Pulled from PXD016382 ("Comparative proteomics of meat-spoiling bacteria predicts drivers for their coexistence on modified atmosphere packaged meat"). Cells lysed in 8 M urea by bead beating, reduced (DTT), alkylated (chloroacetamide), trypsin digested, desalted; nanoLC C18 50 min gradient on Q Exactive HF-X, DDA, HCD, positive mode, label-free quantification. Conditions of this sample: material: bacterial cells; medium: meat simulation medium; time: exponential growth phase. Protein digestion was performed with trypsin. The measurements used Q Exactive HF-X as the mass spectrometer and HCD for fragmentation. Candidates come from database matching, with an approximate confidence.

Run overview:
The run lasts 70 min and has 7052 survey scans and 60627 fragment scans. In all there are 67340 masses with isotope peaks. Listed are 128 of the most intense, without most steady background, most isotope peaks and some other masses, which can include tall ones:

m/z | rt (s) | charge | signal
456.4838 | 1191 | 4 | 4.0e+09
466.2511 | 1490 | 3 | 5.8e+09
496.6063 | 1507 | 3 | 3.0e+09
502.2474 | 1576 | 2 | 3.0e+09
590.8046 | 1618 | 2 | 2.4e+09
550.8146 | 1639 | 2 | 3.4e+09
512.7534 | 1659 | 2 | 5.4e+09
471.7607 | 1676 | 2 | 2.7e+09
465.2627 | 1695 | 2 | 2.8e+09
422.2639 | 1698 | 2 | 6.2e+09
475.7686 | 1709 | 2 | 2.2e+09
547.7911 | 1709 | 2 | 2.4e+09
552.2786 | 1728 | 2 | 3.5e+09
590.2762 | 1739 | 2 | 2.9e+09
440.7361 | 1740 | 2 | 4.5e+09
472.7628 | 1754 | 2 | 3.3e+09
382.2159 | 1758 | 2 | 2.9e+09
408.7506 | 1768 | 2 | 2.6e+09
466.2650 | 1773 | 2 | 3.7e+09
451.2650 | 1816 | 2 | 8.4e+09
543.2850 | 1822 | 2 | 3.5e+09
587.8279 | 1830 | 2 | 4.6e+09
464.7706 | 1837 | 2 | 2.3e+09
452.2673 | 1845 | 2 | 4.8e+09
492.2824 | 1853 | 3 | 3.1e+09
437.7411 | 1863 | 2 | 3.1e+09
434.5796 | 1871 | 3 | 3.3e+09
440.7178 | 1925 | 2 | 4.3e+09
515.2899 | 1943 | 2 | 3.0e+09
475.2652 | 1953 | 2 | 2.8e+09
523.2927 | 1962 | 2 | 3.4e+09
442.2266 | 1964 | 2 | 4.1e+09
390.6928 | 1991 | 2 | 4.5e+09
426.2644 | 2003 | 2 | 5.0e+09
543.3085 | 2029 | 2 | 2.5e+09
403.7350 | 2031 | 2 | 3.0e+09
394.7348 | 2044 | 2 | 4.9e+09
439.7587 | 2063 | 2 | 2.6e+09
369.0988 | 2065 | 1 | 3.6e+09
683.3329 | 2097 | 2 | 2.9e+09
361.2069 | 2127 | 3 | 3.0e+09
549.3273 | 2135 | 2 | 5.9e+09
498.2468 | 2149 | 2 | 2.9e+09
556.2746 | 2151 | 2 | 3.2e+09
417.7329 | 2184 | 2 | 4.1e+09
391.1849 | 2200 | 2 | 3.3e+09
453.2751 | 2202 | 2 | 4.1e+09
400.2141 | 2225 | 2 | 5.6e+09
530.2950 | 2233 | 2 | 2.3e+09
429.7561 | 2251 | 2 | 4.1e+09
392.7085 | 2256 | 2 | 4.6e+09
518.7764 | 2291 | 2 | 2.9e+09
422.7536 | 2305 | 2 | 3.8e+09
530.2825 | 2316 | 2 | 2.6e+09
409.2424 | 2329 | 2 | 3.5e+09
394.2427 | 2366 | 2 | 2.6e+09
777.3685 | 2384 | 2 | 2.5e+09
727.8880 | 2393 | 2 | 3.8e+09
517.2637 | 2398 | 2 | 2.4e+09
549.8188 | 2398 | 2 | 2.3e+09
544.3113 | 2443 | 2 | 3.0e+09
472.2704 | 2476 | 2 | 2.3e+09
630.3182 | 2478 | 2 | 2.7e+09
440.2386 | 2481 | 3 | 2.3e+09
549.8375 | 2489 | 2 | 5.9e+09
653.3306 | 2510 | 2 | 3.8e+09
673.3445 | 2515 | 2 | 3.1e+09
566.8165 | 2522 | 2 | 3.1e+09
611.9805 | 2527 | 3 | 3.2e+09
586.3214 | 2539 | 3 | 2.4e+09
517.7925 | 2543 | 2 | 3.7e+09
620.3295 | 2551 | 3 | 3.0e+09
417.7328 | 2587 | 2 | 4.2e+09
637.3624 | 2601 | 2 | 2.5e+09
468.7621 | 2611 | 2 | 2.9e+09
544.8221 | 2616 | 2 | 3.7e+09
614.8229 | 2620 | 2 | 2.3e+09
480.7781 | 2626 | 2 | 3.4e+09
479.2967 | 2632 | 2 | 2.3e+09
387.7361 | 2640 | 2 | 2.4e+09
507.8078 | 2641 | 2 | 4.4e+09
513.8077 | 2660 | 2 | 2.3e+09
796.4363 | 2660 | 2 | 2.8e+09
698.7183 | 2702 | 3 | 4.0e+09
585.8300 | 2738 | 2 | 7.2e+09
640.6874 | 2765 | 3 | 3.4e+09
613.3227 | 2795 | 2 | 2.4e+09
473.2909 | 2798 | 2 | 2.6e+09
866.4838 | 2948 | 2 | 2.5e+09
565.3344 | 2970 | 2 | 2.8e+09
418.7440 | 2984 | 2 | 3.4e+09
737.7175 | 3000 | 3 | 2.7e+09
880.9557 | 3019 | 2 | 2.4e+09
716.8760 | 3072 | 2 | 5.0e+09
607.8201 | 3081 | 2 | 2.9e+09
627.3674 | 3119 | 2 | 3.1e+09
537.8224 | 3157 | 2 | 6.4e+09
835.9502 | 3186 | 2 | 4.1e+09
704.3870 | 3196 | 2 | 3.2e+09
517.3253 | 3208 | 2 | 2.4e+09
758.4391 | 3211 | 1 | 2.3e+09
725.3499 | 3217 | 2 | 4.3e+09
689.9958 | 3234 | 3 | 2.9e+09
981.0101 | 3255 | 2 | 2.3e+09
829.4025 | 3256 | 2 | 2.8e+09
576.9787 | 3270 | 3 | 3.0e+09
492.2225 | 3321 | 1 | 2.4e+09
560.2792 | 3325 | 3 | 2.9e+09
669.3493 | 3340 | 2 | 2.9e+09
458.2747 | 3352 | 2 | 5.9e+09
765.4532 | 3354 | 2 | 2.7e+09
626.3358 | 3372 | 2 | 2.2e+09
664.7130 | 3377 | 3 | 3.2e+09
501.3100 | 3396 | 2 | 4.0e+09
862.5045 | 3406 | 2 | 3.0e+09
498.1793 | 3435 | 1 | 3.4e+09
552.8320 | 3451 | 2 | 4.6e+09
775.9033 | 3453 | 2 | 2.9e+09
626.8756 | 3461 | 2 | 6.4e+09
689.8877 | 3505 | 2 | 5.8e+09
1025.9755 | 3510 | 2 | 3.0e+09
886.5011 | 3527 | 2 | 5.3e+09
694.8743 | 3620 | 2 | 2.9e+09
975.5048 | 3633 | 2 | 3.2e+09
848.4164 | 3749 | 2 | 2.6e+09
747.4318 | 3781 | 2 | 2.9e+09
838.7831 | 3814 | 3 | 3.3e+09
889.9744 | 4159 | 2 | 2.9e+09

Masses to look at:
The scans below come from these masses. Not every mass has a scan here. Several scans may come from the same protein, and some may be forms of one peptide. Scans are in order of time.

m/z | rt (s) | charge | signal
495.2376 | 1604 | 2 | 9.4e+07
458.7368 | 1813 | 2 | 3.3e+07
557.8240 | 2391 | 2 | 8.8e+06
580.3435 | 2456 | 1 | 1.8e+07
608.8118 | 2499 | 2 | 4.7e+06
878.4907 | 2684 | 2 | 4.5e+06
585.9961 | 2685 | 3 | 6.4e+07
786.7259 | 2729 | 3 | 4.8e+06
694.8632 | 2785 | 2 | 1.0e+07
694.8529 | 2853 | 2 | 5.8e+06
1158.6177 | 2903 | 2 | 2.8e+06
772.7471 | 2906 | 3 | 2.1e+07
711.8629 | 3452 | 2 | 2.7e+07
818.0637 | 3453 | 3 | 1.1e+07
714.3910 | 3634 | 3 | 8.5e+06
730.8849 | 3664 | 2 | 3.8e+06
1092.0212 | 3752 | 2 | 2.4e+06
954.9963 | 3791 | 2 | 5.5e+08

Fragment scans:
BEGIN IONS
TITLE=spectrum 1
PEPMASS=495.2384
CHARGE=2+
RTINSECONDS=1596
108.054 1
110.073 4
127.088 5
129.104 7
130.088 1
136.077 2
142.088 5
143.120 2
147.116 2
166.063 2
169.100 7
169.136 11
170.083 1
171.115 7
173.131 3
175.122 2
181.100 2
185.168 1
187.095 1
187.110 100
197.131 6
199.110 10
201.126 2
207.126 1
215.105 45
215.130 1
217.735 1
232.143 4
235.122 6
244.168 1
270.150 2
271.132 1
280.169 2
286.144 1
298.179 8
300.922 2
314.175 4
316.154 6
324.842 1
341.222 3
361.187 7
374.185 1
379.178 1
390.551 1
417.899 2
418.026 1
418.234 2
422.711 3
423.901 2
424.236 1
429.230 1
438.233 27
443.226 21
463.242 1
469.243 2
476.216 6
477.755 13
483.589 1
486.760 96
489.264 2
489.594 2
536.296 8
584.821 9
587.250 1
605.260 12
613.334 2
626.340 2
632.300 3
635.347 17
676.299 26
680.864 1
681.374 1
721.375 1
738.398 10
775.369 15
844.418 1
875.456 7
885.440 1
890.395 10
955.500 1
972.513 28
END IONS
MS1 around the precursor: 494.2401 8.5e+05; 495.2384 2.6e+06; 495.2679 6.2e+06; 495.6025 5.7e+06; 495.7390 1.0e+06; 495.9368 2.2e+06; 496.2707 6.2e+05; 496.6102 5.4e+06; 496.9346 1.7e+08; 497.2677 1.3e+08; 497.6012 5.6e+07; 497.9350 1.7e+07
Best hit: unassigned

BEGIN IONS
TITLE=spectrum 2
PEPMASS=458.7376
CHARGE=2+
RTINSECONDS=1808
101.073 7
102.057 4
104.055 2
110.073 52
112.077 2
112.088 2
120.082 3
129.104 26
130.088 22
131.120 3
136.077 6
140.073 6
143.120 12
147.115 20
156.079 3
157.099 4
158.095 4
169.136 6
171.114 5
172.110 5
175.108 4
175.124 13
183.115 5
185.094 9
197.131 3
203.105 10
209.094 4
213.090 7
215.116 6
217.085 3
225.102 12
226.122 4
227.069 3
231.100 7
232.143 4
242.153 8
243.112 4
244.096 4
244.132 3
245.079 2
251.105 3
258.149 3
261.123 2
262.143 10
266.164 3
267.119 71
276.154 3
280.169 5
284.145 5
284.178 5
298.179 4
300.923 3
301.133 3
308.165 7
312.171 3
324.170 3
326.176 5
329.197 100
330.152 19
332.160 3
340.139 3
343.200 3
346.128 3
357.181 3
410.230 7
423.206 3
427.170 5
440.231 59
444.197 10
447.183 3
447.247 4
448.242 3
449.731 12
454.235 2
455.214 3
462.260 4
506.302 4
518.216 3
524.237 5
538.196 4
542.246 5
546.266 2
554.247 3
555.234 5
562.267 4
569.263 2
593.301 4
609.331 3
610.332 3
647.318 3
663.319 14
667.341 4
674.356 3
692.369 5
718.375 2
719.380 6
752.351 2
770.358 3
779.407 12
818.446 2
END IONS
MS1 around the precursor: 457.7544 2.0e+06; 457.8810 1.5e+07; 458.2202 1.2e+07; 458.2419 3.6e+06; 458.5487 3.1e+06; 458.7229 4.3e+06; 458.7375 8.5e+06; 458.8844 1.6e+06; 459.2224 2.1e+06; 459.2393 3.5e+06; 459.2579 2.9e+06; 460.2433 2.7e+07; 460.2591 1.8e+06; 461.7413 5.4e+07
Best hit: HSVMSLDK [99%]
What each peak is: 110.073 -> immonium H, 129.104 -> y1-H2O, 130.088 -> y1-NH3, 147.115 -> y1, 449.731 -> prec-H2O++, 225.102 -> b2, 779.407 -> y7, 262.143 -> y2, 524.237 -> b5-H2O, 692.369 -> y6, 542.246 -> b5, 462.260 -> y4, 593.301 -> y5, 455.214 -> b4, 324.170 -> b3, 770.358 -> b7, 244.132 -> y2-H2O, 674.356 -> y6-H2O, 752.351 -> b7-H2O, 104.055 -> immonium M

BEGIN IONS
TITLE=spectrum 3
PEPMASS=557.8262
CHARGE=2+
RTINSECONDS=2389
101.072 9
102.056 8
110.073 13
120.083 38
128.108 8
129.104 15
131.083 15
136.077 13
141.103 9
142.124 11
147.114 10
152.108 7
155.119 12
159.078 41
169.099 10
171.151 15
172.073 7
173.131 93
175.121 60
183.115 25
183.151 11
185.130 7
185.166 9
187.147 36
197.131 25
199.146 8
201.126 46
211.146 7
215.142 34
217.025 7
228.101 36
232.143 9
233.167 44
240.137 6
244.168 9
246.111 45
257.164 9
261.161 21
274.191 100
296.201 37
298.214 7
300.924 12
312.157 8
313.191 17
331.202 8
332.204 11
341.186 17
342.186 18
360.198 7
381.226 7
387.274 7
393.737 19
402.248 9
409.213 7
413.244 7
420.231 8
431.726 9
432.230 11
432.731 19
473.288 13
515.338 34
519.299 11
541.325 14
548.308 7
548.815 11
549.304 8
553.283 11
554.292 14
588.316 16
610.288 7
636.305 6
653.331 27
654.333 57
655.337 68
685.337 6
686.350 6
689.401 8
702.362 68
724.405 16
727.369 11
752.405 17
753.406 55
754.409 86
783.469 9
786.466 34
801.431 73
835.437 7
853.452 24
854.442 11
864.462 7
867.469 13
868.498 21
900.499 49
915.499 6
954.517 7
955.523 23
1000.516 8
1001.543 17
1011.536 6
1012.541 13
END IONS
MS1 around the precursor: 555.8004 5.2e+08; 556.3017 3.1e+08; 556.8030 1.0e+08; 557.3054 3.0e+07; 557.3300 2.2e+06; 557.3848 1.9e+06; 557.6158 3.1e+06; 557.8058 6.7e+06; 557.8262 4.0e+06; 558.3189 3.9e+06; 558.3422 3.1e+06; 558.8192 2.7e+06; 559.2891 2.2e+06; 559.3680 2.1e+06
Best hit: LTVVNDQLGR [90%]
What each peak is: 801.431 -> y7, 702.362 -> y6, 175.121 -> y1, 900.499 -> y8, 296.201 -> b3-H2O, 187.147 -> a2, 215.142 -> b2, 197.131 -> b2-H2O, 752.405 -> b7-H2O, 313.191 -> int VVN, 1001.543 -> y9, 588.316 -> y5, 473.288 -> y4, 548.815 -> prec-H2O++, 101.072 -> immonium Q, 232.143 -> y2, 549.304 -> prec-NH3++, 685.337 -> y6-NH3

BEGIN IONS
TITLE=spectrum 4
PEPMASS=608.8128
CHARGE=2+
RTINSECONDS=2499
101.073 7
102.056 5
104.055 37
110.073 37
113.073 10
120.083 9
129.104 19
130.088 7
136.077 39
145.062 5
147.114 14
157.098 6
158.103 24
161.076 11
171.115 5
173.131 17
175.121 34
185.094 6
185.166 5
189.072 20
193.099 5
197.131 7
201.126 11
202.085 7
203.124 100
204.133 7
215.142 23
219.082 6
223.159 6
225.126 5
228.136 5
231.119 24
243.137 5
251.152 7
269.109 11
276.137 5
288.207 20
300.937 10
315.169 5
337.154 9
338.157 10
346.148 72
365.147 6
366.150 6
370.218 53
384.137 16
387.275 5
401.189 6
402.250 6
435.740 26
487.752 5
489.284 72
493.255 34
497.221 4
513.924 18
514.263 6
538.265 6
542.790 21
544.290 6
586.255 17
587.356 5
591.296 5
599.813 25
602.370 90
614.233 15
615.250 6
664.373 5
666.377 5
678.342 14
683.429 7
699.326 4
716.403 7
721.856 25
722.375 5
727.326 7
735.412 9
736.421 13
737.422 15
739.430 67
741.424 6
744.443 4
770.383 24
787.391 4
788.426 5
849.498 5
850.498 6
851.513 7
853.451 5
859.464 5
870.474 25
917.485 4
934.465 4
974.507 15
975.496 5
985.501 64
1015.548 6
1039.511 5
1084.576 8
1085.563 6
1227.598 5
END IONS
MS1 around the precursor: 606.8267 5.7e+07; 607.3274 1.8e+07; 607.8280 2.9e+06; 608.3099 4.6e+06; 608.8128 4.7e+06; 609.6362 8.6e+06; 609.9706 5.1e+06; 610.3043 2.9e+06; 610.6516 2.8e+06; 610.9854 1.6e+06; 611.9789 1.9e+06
Best hit: MVDMHISNLR picked at isotope +1 [99%]
What each peak is: 203.124 -> a2, 602.370 -> y5, 346.148 -> b3, 489.284 -> y4, 739.430 -> y6, 985.501 -> y8, 370.218 -> y6++, 104.055 -> immonium M, 110.073 -> immonium H, 493.255 -> y8++, 175.121 -> y1, 435.740 -> y7++, 870.474 -> y7, 231.119 -> b2, 542.790 -> y9++, 288.207 -> y2, 173.131 -> int IS-CO, 384.137 -> int DMH, 201.126 -> int IS, 269.109 -> int MH, 1084.576 -> y9, 251.152 -> int HI, 202.085 -> int SN, 223.159 -> int HI-CO, 402.250 -> y3, 315.169 -> int ISN, 228.136 -> int NL, 853.451 -> y7-NH3, 497.221 -> int DMHI

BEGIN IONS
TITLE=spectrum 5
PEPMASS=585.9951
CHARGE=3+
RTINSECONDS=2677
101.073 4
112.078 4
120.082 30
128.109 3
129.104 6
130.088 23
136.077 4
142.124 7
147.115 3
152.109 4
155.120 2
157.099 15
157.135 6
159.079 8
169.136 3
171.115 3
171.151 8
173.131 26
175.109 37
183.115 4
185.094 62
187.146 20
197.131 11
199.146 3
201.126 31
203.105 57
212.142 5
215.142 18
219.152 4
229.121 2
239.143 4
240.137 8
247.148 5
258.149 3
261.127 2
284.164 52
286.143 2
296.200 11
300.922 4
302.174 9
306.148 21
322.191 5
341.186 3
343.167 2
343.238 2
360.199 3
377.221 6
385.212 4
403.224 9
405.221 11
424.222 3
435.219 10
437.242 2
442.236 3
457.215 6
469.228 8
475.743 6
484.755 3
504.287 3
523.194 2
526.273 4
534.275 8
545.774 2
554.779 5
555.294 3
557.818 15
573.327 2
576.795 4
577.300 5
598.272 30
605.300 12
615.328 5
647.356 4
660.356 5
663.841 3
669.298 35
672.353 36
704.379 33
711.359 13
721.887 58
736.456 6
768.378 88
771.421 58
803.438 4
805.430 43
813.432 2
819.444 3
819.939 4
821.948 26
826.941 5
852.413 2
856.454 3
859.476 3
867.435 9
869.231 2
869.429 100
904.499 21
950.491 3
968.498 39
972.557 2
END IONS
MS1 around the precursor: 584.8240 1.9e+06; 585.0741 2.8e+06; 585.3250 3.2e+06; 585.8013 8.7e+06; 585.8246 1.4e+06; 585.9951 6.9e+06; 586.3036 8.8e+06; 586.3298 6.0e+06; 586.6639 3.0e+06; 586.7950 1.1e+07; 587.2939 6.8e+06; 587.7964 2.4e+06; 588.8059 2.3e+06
Best hit: LTVVNDQLGRPTWTR [98%]
What each peak is: 771.421 -> y13++, 721.887 -> y12++, 672.353 -> y11++, 821.948 -> y14++, 187.146 -> a2, 215.142 -> b2, 557.818 -> y9++, 197.131 -> b2-H2O, 296.200 -> b3-H2O, 615.328 -> y10++, 660.356 -> y5, 101.073 -> immonium Q, 856.454 -> y7-NH3, 663.841 -> y11-NH3++, 813.432 -> y14-NH3++, 437.242 -> y7++

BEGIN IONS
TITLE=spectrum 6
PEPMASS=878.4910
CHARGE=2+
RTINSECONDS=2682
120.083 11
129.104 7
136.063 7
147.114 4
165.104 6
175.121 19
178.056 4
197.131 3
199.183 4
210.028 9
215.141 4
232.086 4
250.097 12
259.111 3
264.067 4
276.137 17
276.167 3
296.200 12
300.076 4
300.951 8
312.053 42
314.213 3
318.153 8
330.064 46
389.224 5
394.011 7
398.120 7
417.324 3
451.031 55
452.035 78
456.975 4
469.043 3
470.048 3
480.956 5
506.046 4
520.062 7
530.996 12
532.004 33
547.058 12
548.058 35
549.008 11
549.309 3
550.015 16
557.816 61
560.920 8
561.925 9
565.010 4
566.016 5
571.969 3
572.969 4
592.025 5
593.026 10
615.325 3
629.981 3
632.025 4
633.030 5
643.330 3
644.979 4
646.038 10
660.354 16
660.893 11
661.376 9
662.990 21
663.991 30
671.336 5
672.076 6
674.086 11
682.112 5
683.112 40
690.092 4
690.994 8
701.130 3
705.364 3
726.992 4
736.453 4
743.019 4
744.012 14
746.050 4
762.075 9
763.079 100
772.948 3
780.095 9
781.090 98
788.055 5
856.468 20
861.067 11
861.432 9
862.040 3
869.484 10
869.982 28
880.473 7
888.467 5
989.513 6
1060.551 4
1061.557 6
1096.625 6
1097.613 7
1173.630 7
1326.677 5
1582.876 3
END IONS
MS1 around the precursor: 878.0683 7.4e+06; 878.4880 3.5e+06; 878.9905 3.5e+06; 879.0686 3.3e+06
The same neutral mass as scan 5, in a different charge state and at about the same time. The peaks in common include that scan's b2, y5, y9++ and y10++.
Best hit: LTVVNDQLGRPTWTR [90%]
What each peak is: 557.816 -> y9++, 869.982 -> prec-NH3++, 175.121 -> y1, 660.354 -> y5, 296.200 -> b3-H2O, 869.484 -> prec-H2O++, 1096.625 -> b10, 1326.677 -> y11-NH3, 215.141 -> b2, 643.330 -> y5-NH3, 197.131 -> b2-H2O, 314.213 -> b3, 615.325 -> y10++, 276.167 -> y2

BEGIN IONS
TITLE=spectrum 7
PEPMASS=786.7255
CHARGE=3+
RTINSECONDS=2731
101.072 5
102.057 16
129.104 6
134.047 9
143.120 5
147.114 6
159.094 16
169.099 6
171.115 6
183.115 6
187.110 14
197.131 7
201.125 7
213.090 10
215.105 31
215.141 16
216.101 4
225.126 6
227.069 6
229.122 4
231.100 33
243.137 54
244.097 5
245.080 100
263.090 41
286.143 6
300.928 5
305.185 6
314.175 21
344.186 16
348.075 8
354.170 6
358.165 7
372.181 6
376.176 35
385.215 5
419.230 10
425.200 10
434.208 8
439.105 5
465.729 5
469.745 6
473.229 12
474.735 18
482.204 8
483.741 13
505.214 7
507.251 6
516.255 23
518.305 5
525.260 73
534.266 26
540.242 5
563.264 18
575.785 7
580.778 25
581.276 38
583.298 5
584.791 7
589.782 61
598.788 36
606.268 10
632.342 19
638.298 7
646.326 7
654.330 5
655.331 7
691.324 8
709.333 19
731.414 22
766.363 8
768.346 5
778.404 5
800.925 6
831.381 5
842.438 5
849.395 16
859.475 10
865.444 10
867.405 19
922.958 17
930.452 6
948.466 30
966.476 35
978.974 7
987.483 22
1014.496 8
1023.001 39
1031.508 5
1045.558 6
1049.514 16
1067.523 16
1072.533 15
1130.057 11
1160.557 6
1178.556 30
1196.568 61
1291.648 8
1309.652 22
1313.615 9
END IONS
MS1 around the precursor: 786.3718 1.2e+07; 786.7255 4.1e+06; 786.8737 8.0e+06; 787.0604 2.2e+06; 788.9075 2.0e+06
Best hit: VDLAEDDGREVNWQVNVNGTK [90%]
What each peak is: 215.105 -> b2, 731.414 -> y7, 632.342 -> y6, 102.057 -> immonium E, 159.094 -> immonium W, 1072.533 -> y19++, 187.110 -> a2, 1130.057 -> y20++, 419.230 -> y4, 859.475 -> y8, 1313.615 -> b12, 800.925 -> y14++, 129.104 -> y1-H2O, 147.114 -> y1, 305.185 -> y3, 1045.558 -> y9, 101.072 -> immonium Q, 518.305 -> y5, 842.438 -> y8-NH3
Probably mixed in: EGGHTVGAGTVTEIED/2 at m/z 786.37, with 134.047 -> y1, 244.097 -> b3, 263.090 -> y2, 376.176 -> y3, 482.204 -> b5, 581.276 -> b6, 606.268 -> y5, 638.298 -> b7, 709.333 -> b8, 766.363 -> b9, 867.405 -> b10, 966.476 -> b11, 1067.523 -> b12, 1196.568 -> b13, 1309.652 -> b14

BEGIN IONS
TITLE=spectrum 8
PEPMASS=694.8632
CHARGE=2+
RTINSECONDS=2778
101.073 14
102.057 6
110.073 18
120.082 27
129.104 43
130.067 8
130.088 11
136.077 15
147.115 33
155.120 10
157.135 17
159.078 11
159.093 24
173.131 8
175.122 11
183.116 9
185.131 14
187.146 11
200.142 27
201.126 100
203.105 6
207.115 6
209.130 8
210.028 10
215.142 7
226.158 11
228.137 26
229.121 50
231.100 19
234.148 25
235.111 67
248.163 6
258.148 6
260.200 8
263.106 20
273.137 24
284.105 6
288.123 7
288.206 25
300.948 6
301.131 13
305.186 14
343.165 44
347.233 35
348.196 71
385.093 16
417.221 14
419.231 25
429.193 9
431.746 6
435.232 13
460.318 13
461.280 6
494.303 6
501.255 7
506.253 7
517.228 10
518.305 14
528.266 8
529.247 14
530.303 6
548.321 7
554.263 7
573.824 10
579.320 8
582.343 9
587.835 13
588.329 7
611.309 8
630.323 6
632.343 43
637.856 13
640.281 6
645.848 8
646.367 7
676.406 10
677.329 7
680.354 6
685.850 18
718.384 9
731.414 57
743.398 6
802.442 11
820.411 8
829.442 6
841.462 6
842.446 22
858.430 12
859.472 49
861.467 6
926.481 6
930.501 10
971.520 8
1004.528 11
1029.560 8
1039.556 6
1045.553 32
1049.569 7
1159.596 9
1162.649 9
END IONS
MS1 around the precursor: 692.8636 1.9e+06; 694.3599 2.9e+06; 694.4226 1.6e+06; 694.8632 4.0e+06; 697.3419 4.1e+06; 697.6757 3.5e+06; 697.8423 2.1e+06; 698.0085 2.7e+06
Best hit: EVNWQVNVNGTK picked at isotope +1 [98%]
What each peak is: 201.126 -> a2, 731.414 -> y7, 229.121 -> b2, 859.472 -> y8, 343.165 -> b3, 129.104 -> y1-H2O, 632.343 -> y6, 147.115 -> y1, 1045.553 -> y9, 419.231 -> y4, 159.093 -> immonium W, 842.446 -> y8-NH3, 685.850 -> prec-NH3++, 305.186 -> y3, 529.247 -> b4, 518.305 -> y5, 101.073 -> immonium Q, 130.088 -> y1-NH3, 1159.596 -> y10, 429.193 -> int NWQ, 528.266 -> int VNWQ, 501.255 -> a4, 640.281 -> b5-NH3, 841.462 -> y8-H2O, 102.057 -> a1, 248.163 -> y2

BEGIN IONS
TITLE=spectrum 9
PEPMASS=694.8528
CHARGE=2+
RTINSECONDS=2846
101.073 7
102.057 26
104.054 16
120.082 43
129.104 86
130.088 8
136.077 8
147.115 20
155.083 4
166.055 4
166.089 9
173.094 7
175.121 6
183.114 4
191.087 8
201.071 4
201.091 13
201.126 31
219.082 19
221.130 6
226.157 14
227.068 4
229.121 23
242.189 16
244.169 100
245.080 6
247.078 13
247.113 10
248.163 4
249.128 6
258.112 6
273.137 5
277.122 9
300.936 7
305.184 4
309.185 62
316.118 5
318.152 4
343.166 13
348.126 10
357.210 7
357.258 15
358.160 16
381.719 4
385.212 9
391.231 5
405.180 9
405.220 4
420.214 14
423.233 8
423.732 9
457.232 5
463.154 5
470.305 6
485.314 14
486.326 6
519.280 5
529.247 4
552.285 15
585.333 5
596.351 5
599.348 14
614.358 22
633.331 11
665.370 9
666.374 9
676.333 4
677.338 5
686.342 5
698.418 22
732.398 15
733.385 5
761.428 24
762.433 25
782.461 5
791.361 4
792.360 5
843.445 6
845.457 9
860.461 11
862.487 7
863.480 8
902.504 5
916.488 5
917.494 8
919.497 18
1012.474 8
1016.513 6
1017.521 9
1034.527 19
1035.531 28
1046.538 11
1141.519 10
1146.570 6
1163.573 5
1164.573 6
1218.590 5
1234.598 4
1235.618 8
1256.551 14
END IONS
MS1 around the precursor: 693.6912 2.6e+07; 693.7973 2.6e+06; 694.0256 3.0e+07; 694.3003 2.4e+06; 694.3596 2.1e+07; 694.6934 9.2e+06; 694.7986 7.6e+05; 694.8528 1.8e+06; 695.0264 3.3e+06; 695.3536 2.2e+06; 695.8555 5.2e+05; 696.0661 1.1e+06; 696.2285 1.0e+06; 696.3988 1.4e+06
Best hit: EVNWQVNVN[Deamidated]GTK [98%]
What each peak is: 129.104 -> y1-H2O, 201.126 -> a2, 102.057 -> a1, 229.121 -> b2, 147.115 -> y1, 732.398 -> y7, 420.214 -> y4, 343.166 -> b3, 633.331 -> y6, 860.461 -> y8, 1046.538 -> y9, 130.088 -> y1-NH3, 101.073 -> immonium Q, 519.280 -> y5, 686.342 -> prec-NH3++, 305.184 -> y3, 529.247 -> b4, 248.163 -> y2

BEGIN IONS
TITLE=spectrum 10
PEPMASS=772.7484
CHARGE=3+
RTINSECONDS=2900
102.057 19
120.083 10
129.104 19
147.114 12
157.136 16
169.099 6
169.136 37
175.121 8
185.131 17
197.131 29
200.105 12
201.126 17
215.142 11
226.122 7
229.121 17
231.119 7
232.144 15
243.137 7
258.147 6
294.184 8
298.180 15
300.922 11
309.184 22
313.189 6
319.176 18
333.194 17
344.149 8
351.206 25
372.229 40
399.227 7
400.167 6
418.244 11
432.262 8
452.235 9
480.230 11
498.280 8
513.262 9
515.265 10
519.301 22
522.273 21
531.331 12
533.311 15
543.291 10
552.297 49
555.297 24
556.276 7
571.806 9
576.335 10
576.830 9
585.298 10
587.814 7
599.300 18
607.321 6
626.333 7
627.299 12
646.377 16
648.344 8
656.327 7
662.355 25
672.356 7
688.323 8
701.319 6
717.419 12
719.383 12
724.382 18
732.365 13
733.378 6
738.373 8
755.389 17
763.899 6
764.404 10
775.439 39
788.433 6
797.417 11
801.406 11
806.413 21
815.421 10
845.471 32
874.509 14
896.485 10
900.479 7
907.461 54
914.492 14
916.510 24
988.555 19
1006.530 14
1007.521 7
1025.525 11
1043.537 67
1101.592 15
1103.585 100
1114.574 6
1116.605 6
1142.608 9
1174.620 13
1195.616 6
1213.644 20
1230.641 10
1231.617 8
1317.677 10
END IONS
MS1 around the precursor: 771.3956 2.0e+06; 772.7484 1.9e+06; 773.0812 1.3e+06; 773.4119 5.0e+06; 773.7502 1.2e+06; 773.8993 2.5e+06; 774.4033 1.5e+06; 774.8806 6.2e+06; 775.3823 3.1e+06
Best hit: EILKDTDVEVAPVTSAEFPQK [99%]
What each peak is: 1103.585 -> y10, 1043.537 -> b9, 907.461 -> y8, 552.297 -> y10++, 372.229 -> y3, 169.136 -> int PV-CO, 197.131 -> int PV, 519.301 -> y4, 806.413 -> y7, 522.273 -> b9++, 1213.644 -> b11, 129.104 -> y1-H2O, 102.057 -> a1, 201.126 -> int VT, 298.180 -> int PVT, 1006.530 -> y9, 914.492 -> b8, 1174.620 -> y11, 719.383 -> y6, 147.114 -> y1, 215.142 -> a2, 797.417 -> b7-H2O, 1025.525 -> b9-H2O, 120.083 -> immonium F, 585.298 -> int PVTSAE, 543.291 -> y10-H2O++, 896.485 -> b8-H2O, 815.421 -> b7, 571.806 -> b10++, 1142.608 -> b10, 513.262 -> b9-H2O++, 648.344 -> y5, 587.814 -> y11++, 226.122 -> int PQ, 243.137 -> b2, 399.227 -> int VEVA, 169.099 -> int AP, 607.321 -> b11++, 258.147 -> y2-NH3
Probably mixed in: VEDTGQAGAWLVSGR/2 at m/z 773.40, with 175.121 -> y1, 229.121 -> b2, 232.144 -> y2, 319.176 -> y3, 344.149 -> b3, 418.244 -> y4, 531.331 -> y5, 701.319 -> b7, 845.471 -> y8, 916.510 -> y9, 1101.592 -> y11, 1317.677 -> y13

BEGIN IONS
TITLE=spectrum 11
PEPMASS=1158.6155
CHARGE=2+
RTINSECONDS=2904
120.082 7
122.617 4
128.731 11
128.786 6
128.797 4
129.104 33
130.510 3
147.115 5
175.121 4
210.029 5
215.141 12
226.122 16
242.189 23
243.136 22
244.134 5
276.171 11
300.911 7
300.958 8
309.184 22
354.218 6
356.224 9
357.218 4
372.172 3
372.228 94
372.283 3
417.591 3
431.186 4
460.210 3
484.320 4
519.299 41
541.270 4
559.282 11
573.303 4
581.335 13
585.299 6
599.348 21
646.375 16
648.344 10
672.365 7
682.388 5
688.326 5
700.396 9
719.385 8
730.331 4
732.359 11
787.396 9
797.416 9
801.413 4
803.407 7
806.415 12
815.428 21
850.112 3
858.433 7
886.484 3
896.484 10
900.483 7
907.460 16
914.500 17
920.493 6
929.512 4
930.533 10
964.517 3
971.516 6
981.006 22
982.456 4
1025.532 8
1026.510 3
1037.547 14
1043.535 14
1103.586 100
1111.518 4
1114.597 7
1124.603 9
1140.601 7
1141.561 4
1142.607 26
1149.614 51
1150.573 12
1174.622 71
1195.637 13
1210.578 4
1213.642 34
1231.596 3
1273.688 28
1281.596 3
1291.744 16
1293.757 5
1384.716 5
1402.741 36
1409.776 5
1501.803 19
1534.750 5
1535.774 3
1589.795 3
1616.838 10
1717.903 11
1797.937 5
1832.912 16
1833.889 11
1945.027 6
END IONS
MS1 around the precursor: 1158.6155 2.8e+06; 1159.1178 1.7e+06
The same neutral mass as scan 10, in a different charge state and at about the same time. The peaks in common include that scan's y3, y4, y5, y6, y7, y8, y10 and y11.
Best hit: EILKDTDVEVAPVTSAEFPQK [99%]
What each peak is: 1103.586 -> y10, 372.228 -> y3, 1174.622 -> y11, 1149.614 -> prec-H2O++, 519.299 -> y4, 1402.741 -> y13, 1213.642 -> b11, 129.104 -> y1-H2O, 1273.688 -> y12, 1142.607 -> b10, 242.189 -> int LK, 981.006 -> y18++, 243.136 -> b2, 815.428 -> b7, 599.348 -> b5, 1501.803 -> y14, 914.500 -> b8, 1832.912 -> y17, 226.122 -> int PQ, 907.460 -> y8, 1037.547 -> y19++, 1043.535 -> b9, 1195.637 -> b11-H2O, 581.335 -> b5-H2O, 215.141 -> a2, 806.415 -> y7, 1717.903 -> y16, 896.484 -> b8-H2O, 648.344 -> y5, 1616.838 -> y15, 356.224 -> b3, 797.416 -> b7-H2O, 700.396 -> b6, 1124.603 -> b10-H2O, 719.385 -> y6, 1025.532 -> b9-H2O, 120.082 -> immonium F, 1945.027 -> b18, 354.218 -> y3-H2O, 585.299 -> int PVTSAE, 1797.937 -> b17, 147.115 -> y1, 682.388 -> b6-H2O, 244.134 -> int KD, 1409.776 -> b13, 1384.716 -> y13-H2O, 484.320 -> b4, 357.218 -> int LKD, 460.210 -> int KDTD, 1026.510 -> b9-NH3

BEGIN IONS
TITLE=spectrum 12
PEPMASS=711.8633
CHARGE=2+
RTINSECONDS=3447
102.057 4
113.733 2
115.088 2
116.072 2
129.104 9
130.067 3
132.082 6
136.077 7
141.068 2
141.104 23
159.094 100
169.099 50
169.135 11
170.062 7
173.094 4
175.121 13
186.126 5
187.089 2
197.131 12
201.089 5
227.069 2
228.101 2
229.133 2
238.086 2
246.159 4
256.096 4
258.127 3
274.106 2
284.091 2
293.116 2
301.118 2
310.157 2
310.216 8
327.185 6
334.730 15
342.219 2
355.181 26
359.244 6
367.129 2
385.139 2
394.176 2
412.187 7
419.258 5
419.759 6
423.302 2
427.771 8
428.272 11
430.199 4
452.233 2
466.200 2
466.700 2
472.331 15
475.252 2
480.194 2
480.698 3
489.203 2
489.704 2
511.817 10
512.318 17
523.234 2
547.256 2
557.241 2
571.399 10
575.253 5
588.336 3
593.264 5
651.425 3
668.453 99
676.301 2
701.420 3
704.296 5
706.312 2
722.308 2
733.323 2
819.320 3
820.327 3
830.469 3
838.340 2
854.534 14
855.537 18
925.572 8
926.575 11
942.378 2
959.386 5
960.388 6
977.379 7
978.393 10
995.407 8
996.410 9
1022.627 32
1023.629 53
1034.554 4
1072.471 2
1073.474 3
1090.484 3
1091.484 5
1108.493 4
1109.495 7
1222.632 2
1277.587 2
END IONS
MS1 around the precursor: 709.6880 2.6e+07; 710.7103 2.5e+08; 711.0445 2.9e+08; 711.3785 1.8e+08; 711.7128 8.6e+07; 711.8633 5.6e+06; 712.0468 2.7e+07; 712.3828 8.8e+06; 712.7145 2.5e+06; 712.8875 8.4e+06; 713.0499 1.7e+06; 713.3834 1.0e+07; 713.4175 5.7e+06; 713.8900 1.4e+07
Best hit: AESTGFEILNWR [99%]
What each peak is: 159.094 -> immonium W, 175.121 -> y1, 201.089 -> b2, 575.253 -> b6-H2O, 704.296 -> b7-H2O, 593.264 -> b6, 102.057 -> immonium E, 173.094 -> a2, 1034.554 -> y8, 588.336 -> y4, 830.469 -> y6, 701.420 -> y5, 475.252 -> y3, 722.308 -> b7, 1222.632 -> y10

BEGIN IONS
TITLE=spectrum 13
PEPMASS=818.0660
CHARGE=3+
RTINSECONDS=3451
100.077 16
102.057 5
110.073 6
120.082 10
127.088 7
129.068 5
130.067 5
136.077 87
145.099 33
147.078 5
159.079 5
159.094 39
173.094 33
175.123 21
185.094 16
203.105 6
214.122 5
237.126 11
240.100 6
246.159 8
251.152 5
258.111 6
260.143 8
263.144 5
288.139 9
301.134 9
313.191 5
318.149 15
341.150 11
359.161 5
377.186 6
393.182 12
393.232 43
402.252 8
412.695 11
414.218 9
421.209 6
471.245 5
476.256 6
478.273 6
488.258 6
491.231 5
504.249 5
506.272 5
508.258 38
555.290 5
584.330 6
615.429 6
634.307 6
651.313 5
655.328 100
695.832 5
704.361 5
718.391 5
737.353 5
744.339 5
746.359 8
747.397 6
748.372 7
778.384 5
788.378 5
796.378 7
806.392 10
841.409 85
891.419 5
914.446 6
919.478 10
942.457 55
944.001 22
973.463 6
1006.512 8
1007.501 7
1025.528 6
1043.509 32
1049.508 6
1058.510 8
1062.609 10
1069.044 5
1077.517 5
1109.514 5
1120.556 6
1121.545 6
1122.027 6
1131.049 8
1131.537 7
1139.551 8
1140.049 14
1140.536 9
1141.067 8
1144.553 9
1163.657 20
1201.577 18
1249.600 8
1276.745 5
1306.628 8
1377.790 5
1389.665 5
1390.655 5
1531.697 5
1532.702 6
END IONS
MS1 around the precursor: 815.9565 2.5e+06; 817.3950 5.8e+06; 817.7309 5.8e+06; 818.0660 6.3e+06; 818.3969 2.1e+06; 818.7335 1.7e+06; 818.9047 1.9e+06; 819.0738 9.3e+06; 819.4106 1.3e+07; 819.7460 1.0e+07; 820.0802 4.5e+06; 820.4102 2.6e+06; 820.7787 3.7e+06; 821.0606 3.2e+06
Best hit: ANYGVYHLSNEGTTTWFDFAR picked at isotope +3 [75%]; alternatively AN[Deamidated]YGVYHLSNEGTTTWFDFAR picked at isotope +2 [10%]
What each peak is for the first candidate: 655.328 -> y5, 136.077 -> immonium Y, 841.409 -> y6, 942.457 -> y7, 393.232 -> y3, 159.094 -> immonium W, 508.258 -> y4, 1043.509 -> y8, 175.123 -> y1, 1201.577 -> y10, 185.094 -> int TT-H2O, 412.695 -> y6-NH3++, 120.082 -> immonium F, 301.134 -> int YH, 1144.553 -> y9, 414.218 -> int YHL, 288.139 -> int TW, 246.159 -> y2, 260.143 -> int TW-CO, 203.105 -> int TT, 421.209 -> y6++, 1532.702 -> y13 13C, 110.073 -> immonium H, 491.231 -> y4-NH3, 1531.697 -> y13, 102.057 -> immonium E, 891.419 -> y15++, 251.152 -> int HL, 263.144 -> int VY, 159.079 -> int GT

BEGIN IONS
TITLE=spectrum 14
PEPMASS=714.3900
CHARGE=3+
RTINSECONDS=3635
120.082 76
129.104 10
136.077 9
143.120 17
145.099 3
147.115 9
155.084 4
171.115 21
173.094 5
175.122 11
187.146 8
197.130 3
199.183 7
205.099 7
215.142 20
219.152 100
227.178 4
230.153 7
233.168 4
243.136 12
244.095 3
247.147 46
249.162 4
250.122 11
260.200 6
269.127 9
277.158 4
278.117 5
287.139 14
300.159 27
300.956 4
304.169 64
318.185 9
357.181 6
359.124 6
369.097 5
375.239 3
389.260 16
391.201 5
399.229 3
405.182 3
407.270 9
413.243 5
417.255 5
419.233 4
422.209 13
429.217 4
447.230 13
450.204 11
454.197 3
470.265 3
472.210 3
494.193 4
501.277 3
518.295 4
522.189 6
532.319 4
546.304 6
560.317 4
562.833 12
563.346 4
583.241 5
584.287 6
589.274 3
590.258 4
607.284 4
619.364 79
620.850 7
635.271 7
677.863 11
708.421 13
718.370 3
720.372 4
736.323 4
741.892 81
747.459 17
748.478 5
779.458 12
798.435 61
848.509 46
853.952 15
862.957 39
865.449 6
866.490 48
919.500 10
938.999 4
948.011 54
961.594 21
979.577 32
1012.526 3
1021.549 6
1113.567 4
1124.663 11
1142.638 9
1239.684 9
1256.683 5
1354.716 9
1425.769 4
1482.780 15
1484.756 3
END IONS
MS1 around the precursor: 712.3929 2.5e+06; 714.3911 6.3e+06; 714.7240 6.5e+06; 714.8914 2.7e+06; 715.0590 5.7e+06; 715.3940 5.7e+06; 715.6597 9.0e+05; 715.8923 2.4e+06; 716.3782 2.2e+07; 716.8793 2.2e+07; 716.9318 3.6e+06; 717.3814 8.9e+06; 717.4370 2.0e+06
Best hit: VFGLELGADDYITKPFSLR [99%]
What each peak is: 219.152 -> a2, 741.892 -> y13++, 619.364 -> y5, 120.082 -> immonium F, 304.169 -> b3, 798.435 -> y14++, 948.011 -> y17++, 848.509 -> y7, 247.147 -> b2, 862.957 -> y15++, 300.159 -> int GLE, 961.594 -> y8, 171.115 -> int GL, 215.142 -> int IT, 747.459 -> y6, 143.120 -> int GL-CO, 389.260 -> a4, 853.952 -> y15-H2O++, 1482.780 -> y13, 447.230 -> int FGLE, 562.833 -> y9++, 243.136 -> int LE, 175.122 -> y1, 1124.663 -> y9, 677.863 -> y11++, 919.500 -> y16++, 318.185 -> int FGL, 1354.716 -> y11, 1239.684 -> y10, 136.077 -> immonium Y, 187.146 -> int IT-CO, 205.099 -> int FG, 230.153 -> int TK, 1021.549 -> y18++, 357.181 -> int LGAD, 359.124 -> int GADD, 546.304 -> b5, 413.243 -> int GLEL, 417.255 -> b4, 277.158 -> int YI, 249.162 -> int YI-CO, 938.999 -> y17-H2O++, 197.130 -> int IT-H2O, 244.095 -> int GAD, 375.239 -> y3
Probably mixed in: ATNYLSAGMIFLK/2 at m/z 714.89, with 147.115 -> y1, 173.094 -> b2, 260.200 -> y2, 287.139 -> b3, 407.270 -> y3, 450.204 -> b4, 708.421 -> y6, 779.458 -> y7, 866.490 -> y8, 979.577 -> y9, 1142.638 -> y10, 1256.683 -> y11

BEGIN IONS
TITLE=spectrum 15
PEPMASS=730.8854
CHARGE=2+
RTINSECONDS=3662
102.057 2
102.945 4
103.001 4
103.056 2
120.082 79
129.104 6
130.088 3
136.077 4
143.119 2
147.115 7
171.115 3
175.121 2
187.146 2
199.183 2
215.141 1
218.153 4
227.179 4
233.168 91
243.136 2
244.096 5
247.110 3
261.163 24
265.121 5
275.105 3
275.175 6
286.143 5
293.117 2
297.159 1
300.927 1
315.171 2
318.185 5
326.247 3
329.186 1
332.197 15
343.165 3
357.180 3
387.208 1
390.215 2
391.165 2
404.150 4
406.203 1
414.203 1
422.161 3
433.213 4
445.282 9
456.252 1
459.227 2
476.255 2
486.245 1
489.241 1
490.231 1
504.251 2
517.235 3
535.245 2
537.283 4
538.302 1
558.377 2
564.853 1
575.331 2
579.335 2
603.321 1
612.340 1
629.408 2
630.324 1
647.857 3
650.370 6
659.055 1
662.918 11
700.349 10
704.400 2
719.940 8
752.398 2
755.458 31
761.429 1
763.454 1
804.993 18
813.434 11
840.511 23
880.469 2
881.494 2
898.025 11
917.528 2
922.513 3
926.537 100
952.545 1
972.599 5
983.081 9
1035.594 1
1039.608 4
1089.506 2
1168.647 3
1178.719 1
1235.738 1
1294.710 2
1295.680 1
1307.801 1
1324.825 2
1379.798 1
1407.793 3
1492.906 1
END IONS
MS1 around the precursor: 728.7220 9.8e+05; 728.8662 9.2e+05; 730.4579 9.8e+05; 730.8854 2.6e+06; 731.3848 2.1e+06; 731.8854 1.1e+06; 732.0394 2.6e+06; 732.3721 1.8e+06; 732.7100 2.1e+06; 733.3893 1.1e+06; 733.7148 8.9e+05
Best hit: EYELLLYFSQR [99%]
What each peak is: 120.082 -> immonium F, 813.434 -> y6, 700.349 -> y5, 265.121 -> a2, 404.150 -> b3-H2O, 537.283 -> y4, 136.077 -> immonium Y, 1039.608 -> y8, 275.105 -> b2-H2O, 422.161 -> b3, 1168.647 -> y9, 517.235 -> b4-H2O, 293.117 -> b2, 102.057 -> a1, 390.215 -> y3, 175.121 -> y1, 535.245 -> b4, 406.203 -> int YEL, 630.324 -> b5-H2O
Probably mixed in: ILVVIGIGGSYLGAK/2 at m/z 730.46, with 147.115 -> y1, 218.153 -> y2, 227.179 -> b2, 275.175 -> y3, 326.247 -> b3, 752.398 -> y8, 922.513 -> y10, 1035.594 -> y11

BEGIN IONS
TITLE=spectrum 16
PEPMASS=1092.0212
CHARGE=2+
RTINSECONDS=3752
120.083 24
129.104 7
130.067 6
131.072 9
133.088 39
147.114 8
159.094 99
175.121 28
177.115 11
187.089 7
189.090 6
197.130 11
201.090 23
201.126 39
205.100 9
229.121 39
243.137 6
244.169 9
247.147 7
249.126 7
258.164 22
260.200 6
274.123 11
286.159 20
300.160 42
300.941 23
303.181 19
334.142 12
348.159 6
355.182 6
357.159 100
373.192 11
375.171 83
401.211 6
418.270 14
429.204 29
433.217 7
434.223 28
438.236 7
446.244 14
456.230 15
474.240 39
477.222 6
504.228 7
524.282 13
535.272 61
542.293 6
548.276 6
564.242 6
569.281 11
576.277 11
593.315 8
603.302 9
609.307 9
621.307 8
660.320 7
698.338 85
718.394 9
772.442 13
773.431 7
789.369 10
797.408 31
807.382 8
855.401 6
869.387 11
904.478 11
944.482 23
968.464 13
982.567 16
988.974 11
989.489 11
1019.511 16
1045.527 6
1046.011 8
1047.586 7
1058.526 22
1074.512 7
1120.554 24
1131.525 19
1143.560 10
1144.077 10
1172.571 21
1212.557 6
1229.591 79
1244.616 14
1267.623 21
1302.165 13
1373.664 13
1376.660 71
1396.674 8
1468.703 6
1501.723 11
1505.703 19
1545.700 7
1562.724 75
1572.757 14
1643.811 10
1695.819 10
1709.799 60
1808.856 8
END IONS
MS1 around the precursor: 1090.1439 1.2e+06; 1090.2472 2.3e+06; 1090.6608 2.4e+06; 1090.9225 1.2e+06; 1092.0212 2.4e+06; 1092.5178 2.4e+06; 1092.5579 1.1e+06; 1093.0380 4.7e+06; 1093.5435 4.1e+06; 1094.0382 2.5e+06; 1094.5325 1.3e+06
Best hit: TSWVFGEFGNNFVYTMQR [99%]
What each peak is: 357.159 -> b3-H2O, 159.094 -> immonium W, 698.338 -> y5, 375.171 -> b3, 1229.591 -> y10, 1562.724 -> y13, 1376.660 -> y11, 535.272 -> y4, 1709.799 -> y14, 474.240 -> b4, 797.408 -> y6, 175.121 -> y1, 434.223 -> y3, 120.083 -> immonium F, 944.482 -> y7, 258.164 -> int WV-CO, 1058.526 -> y8, 1172.571 -> y9, 286.159 -> int WV, 303.181 -> y2, 1505.703 -> y12, 456.230 -> b4-H2O, 446.244 -> a4, 334.142 -> int FGE, 274.123 -> int SW, 988.974 -> y16-H2O++, 373.192 -> int SWV, 789.369 -> b7-H2O, 603.302 -> b5-H2O, 205.100 -> int FG, 621.307 -> b5, 807.382 -> b7, 1808.856 -> y15, 593.315 -> a5, 247.147 -> int VF, 660.320 -> b6-H2O, 1545.700 -> y13-NH3, 855.401 -> y14++, 355.182 -> int SWV-H2O, 189.090 -> b2, 1212.557 -> y10-NH3

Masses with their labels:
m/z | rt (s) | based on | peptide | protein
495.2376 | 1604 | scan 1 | unknown | -
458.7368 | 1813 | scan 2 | HSVMSLDK | rfbD
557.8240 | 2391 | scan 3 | LTVVNDQLGR | rfbD
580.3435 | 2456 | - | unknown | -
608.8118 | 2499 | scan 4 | MVDMHISNLR picked at isotope +1 | Response regulator transcription factor (A0AB35FY17)
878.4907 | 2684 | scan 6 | LTVVNDQLGRPTWTR | rfbD
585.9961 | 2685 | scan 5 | LTVVNDQLGRPTWTR | rfbD
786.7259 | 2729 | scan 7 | VDLAEDDGREVNWQVNVNGTK | rfbD
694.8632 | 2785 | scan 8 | EVNWQVNVNGTK picked at isotope +1 | rfbD
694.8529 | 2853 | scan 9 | EVNWQVNVN[Deamidated]GTK | rfbD
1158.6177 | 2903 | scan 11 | EILKDTDVEVAPVTSAEFPQK | a variant or close relative of rfbD
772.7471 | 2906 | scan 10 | EILKDTDVEVAPVTSAEFPQK | a variant or close relative of rfbD
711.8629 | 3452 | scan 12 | AESTGFEILNWR | rfbD
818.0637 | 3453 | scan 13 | ANYGVYHLSNEGTTTWFDFAR picked at isotope +3 (uncertain) | a variant or close relative of rfbD
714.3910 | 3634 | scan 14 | VFGLELGADDYITKPFSLR | Response regulator transcription factor (A0AB35FY17)
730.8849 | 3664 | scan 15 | EYELLLYFSQR | Response regulator transcription factor (A0AB35FY17)
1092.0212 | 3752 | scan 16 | TSWVFGEFGNNFVYTMQR | rfbD
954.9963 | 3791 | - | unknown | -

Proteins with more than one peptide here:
- Scans 2, 3, 5, 6, 7, 8, 9, 10, 11, 12, 13 and 16: 9 peptides of dTDP-4-dehydrorhamnose reductase (rfbD, A0AB35FXA7) or of its close relatives.
- Scans 4, 14 and 15: 3 peptides of Response regulator transcription factor (KII88_03230, A0AB35FY17). These scans cover residues 90-108, 161-171 and 196-205 of its 230 residues.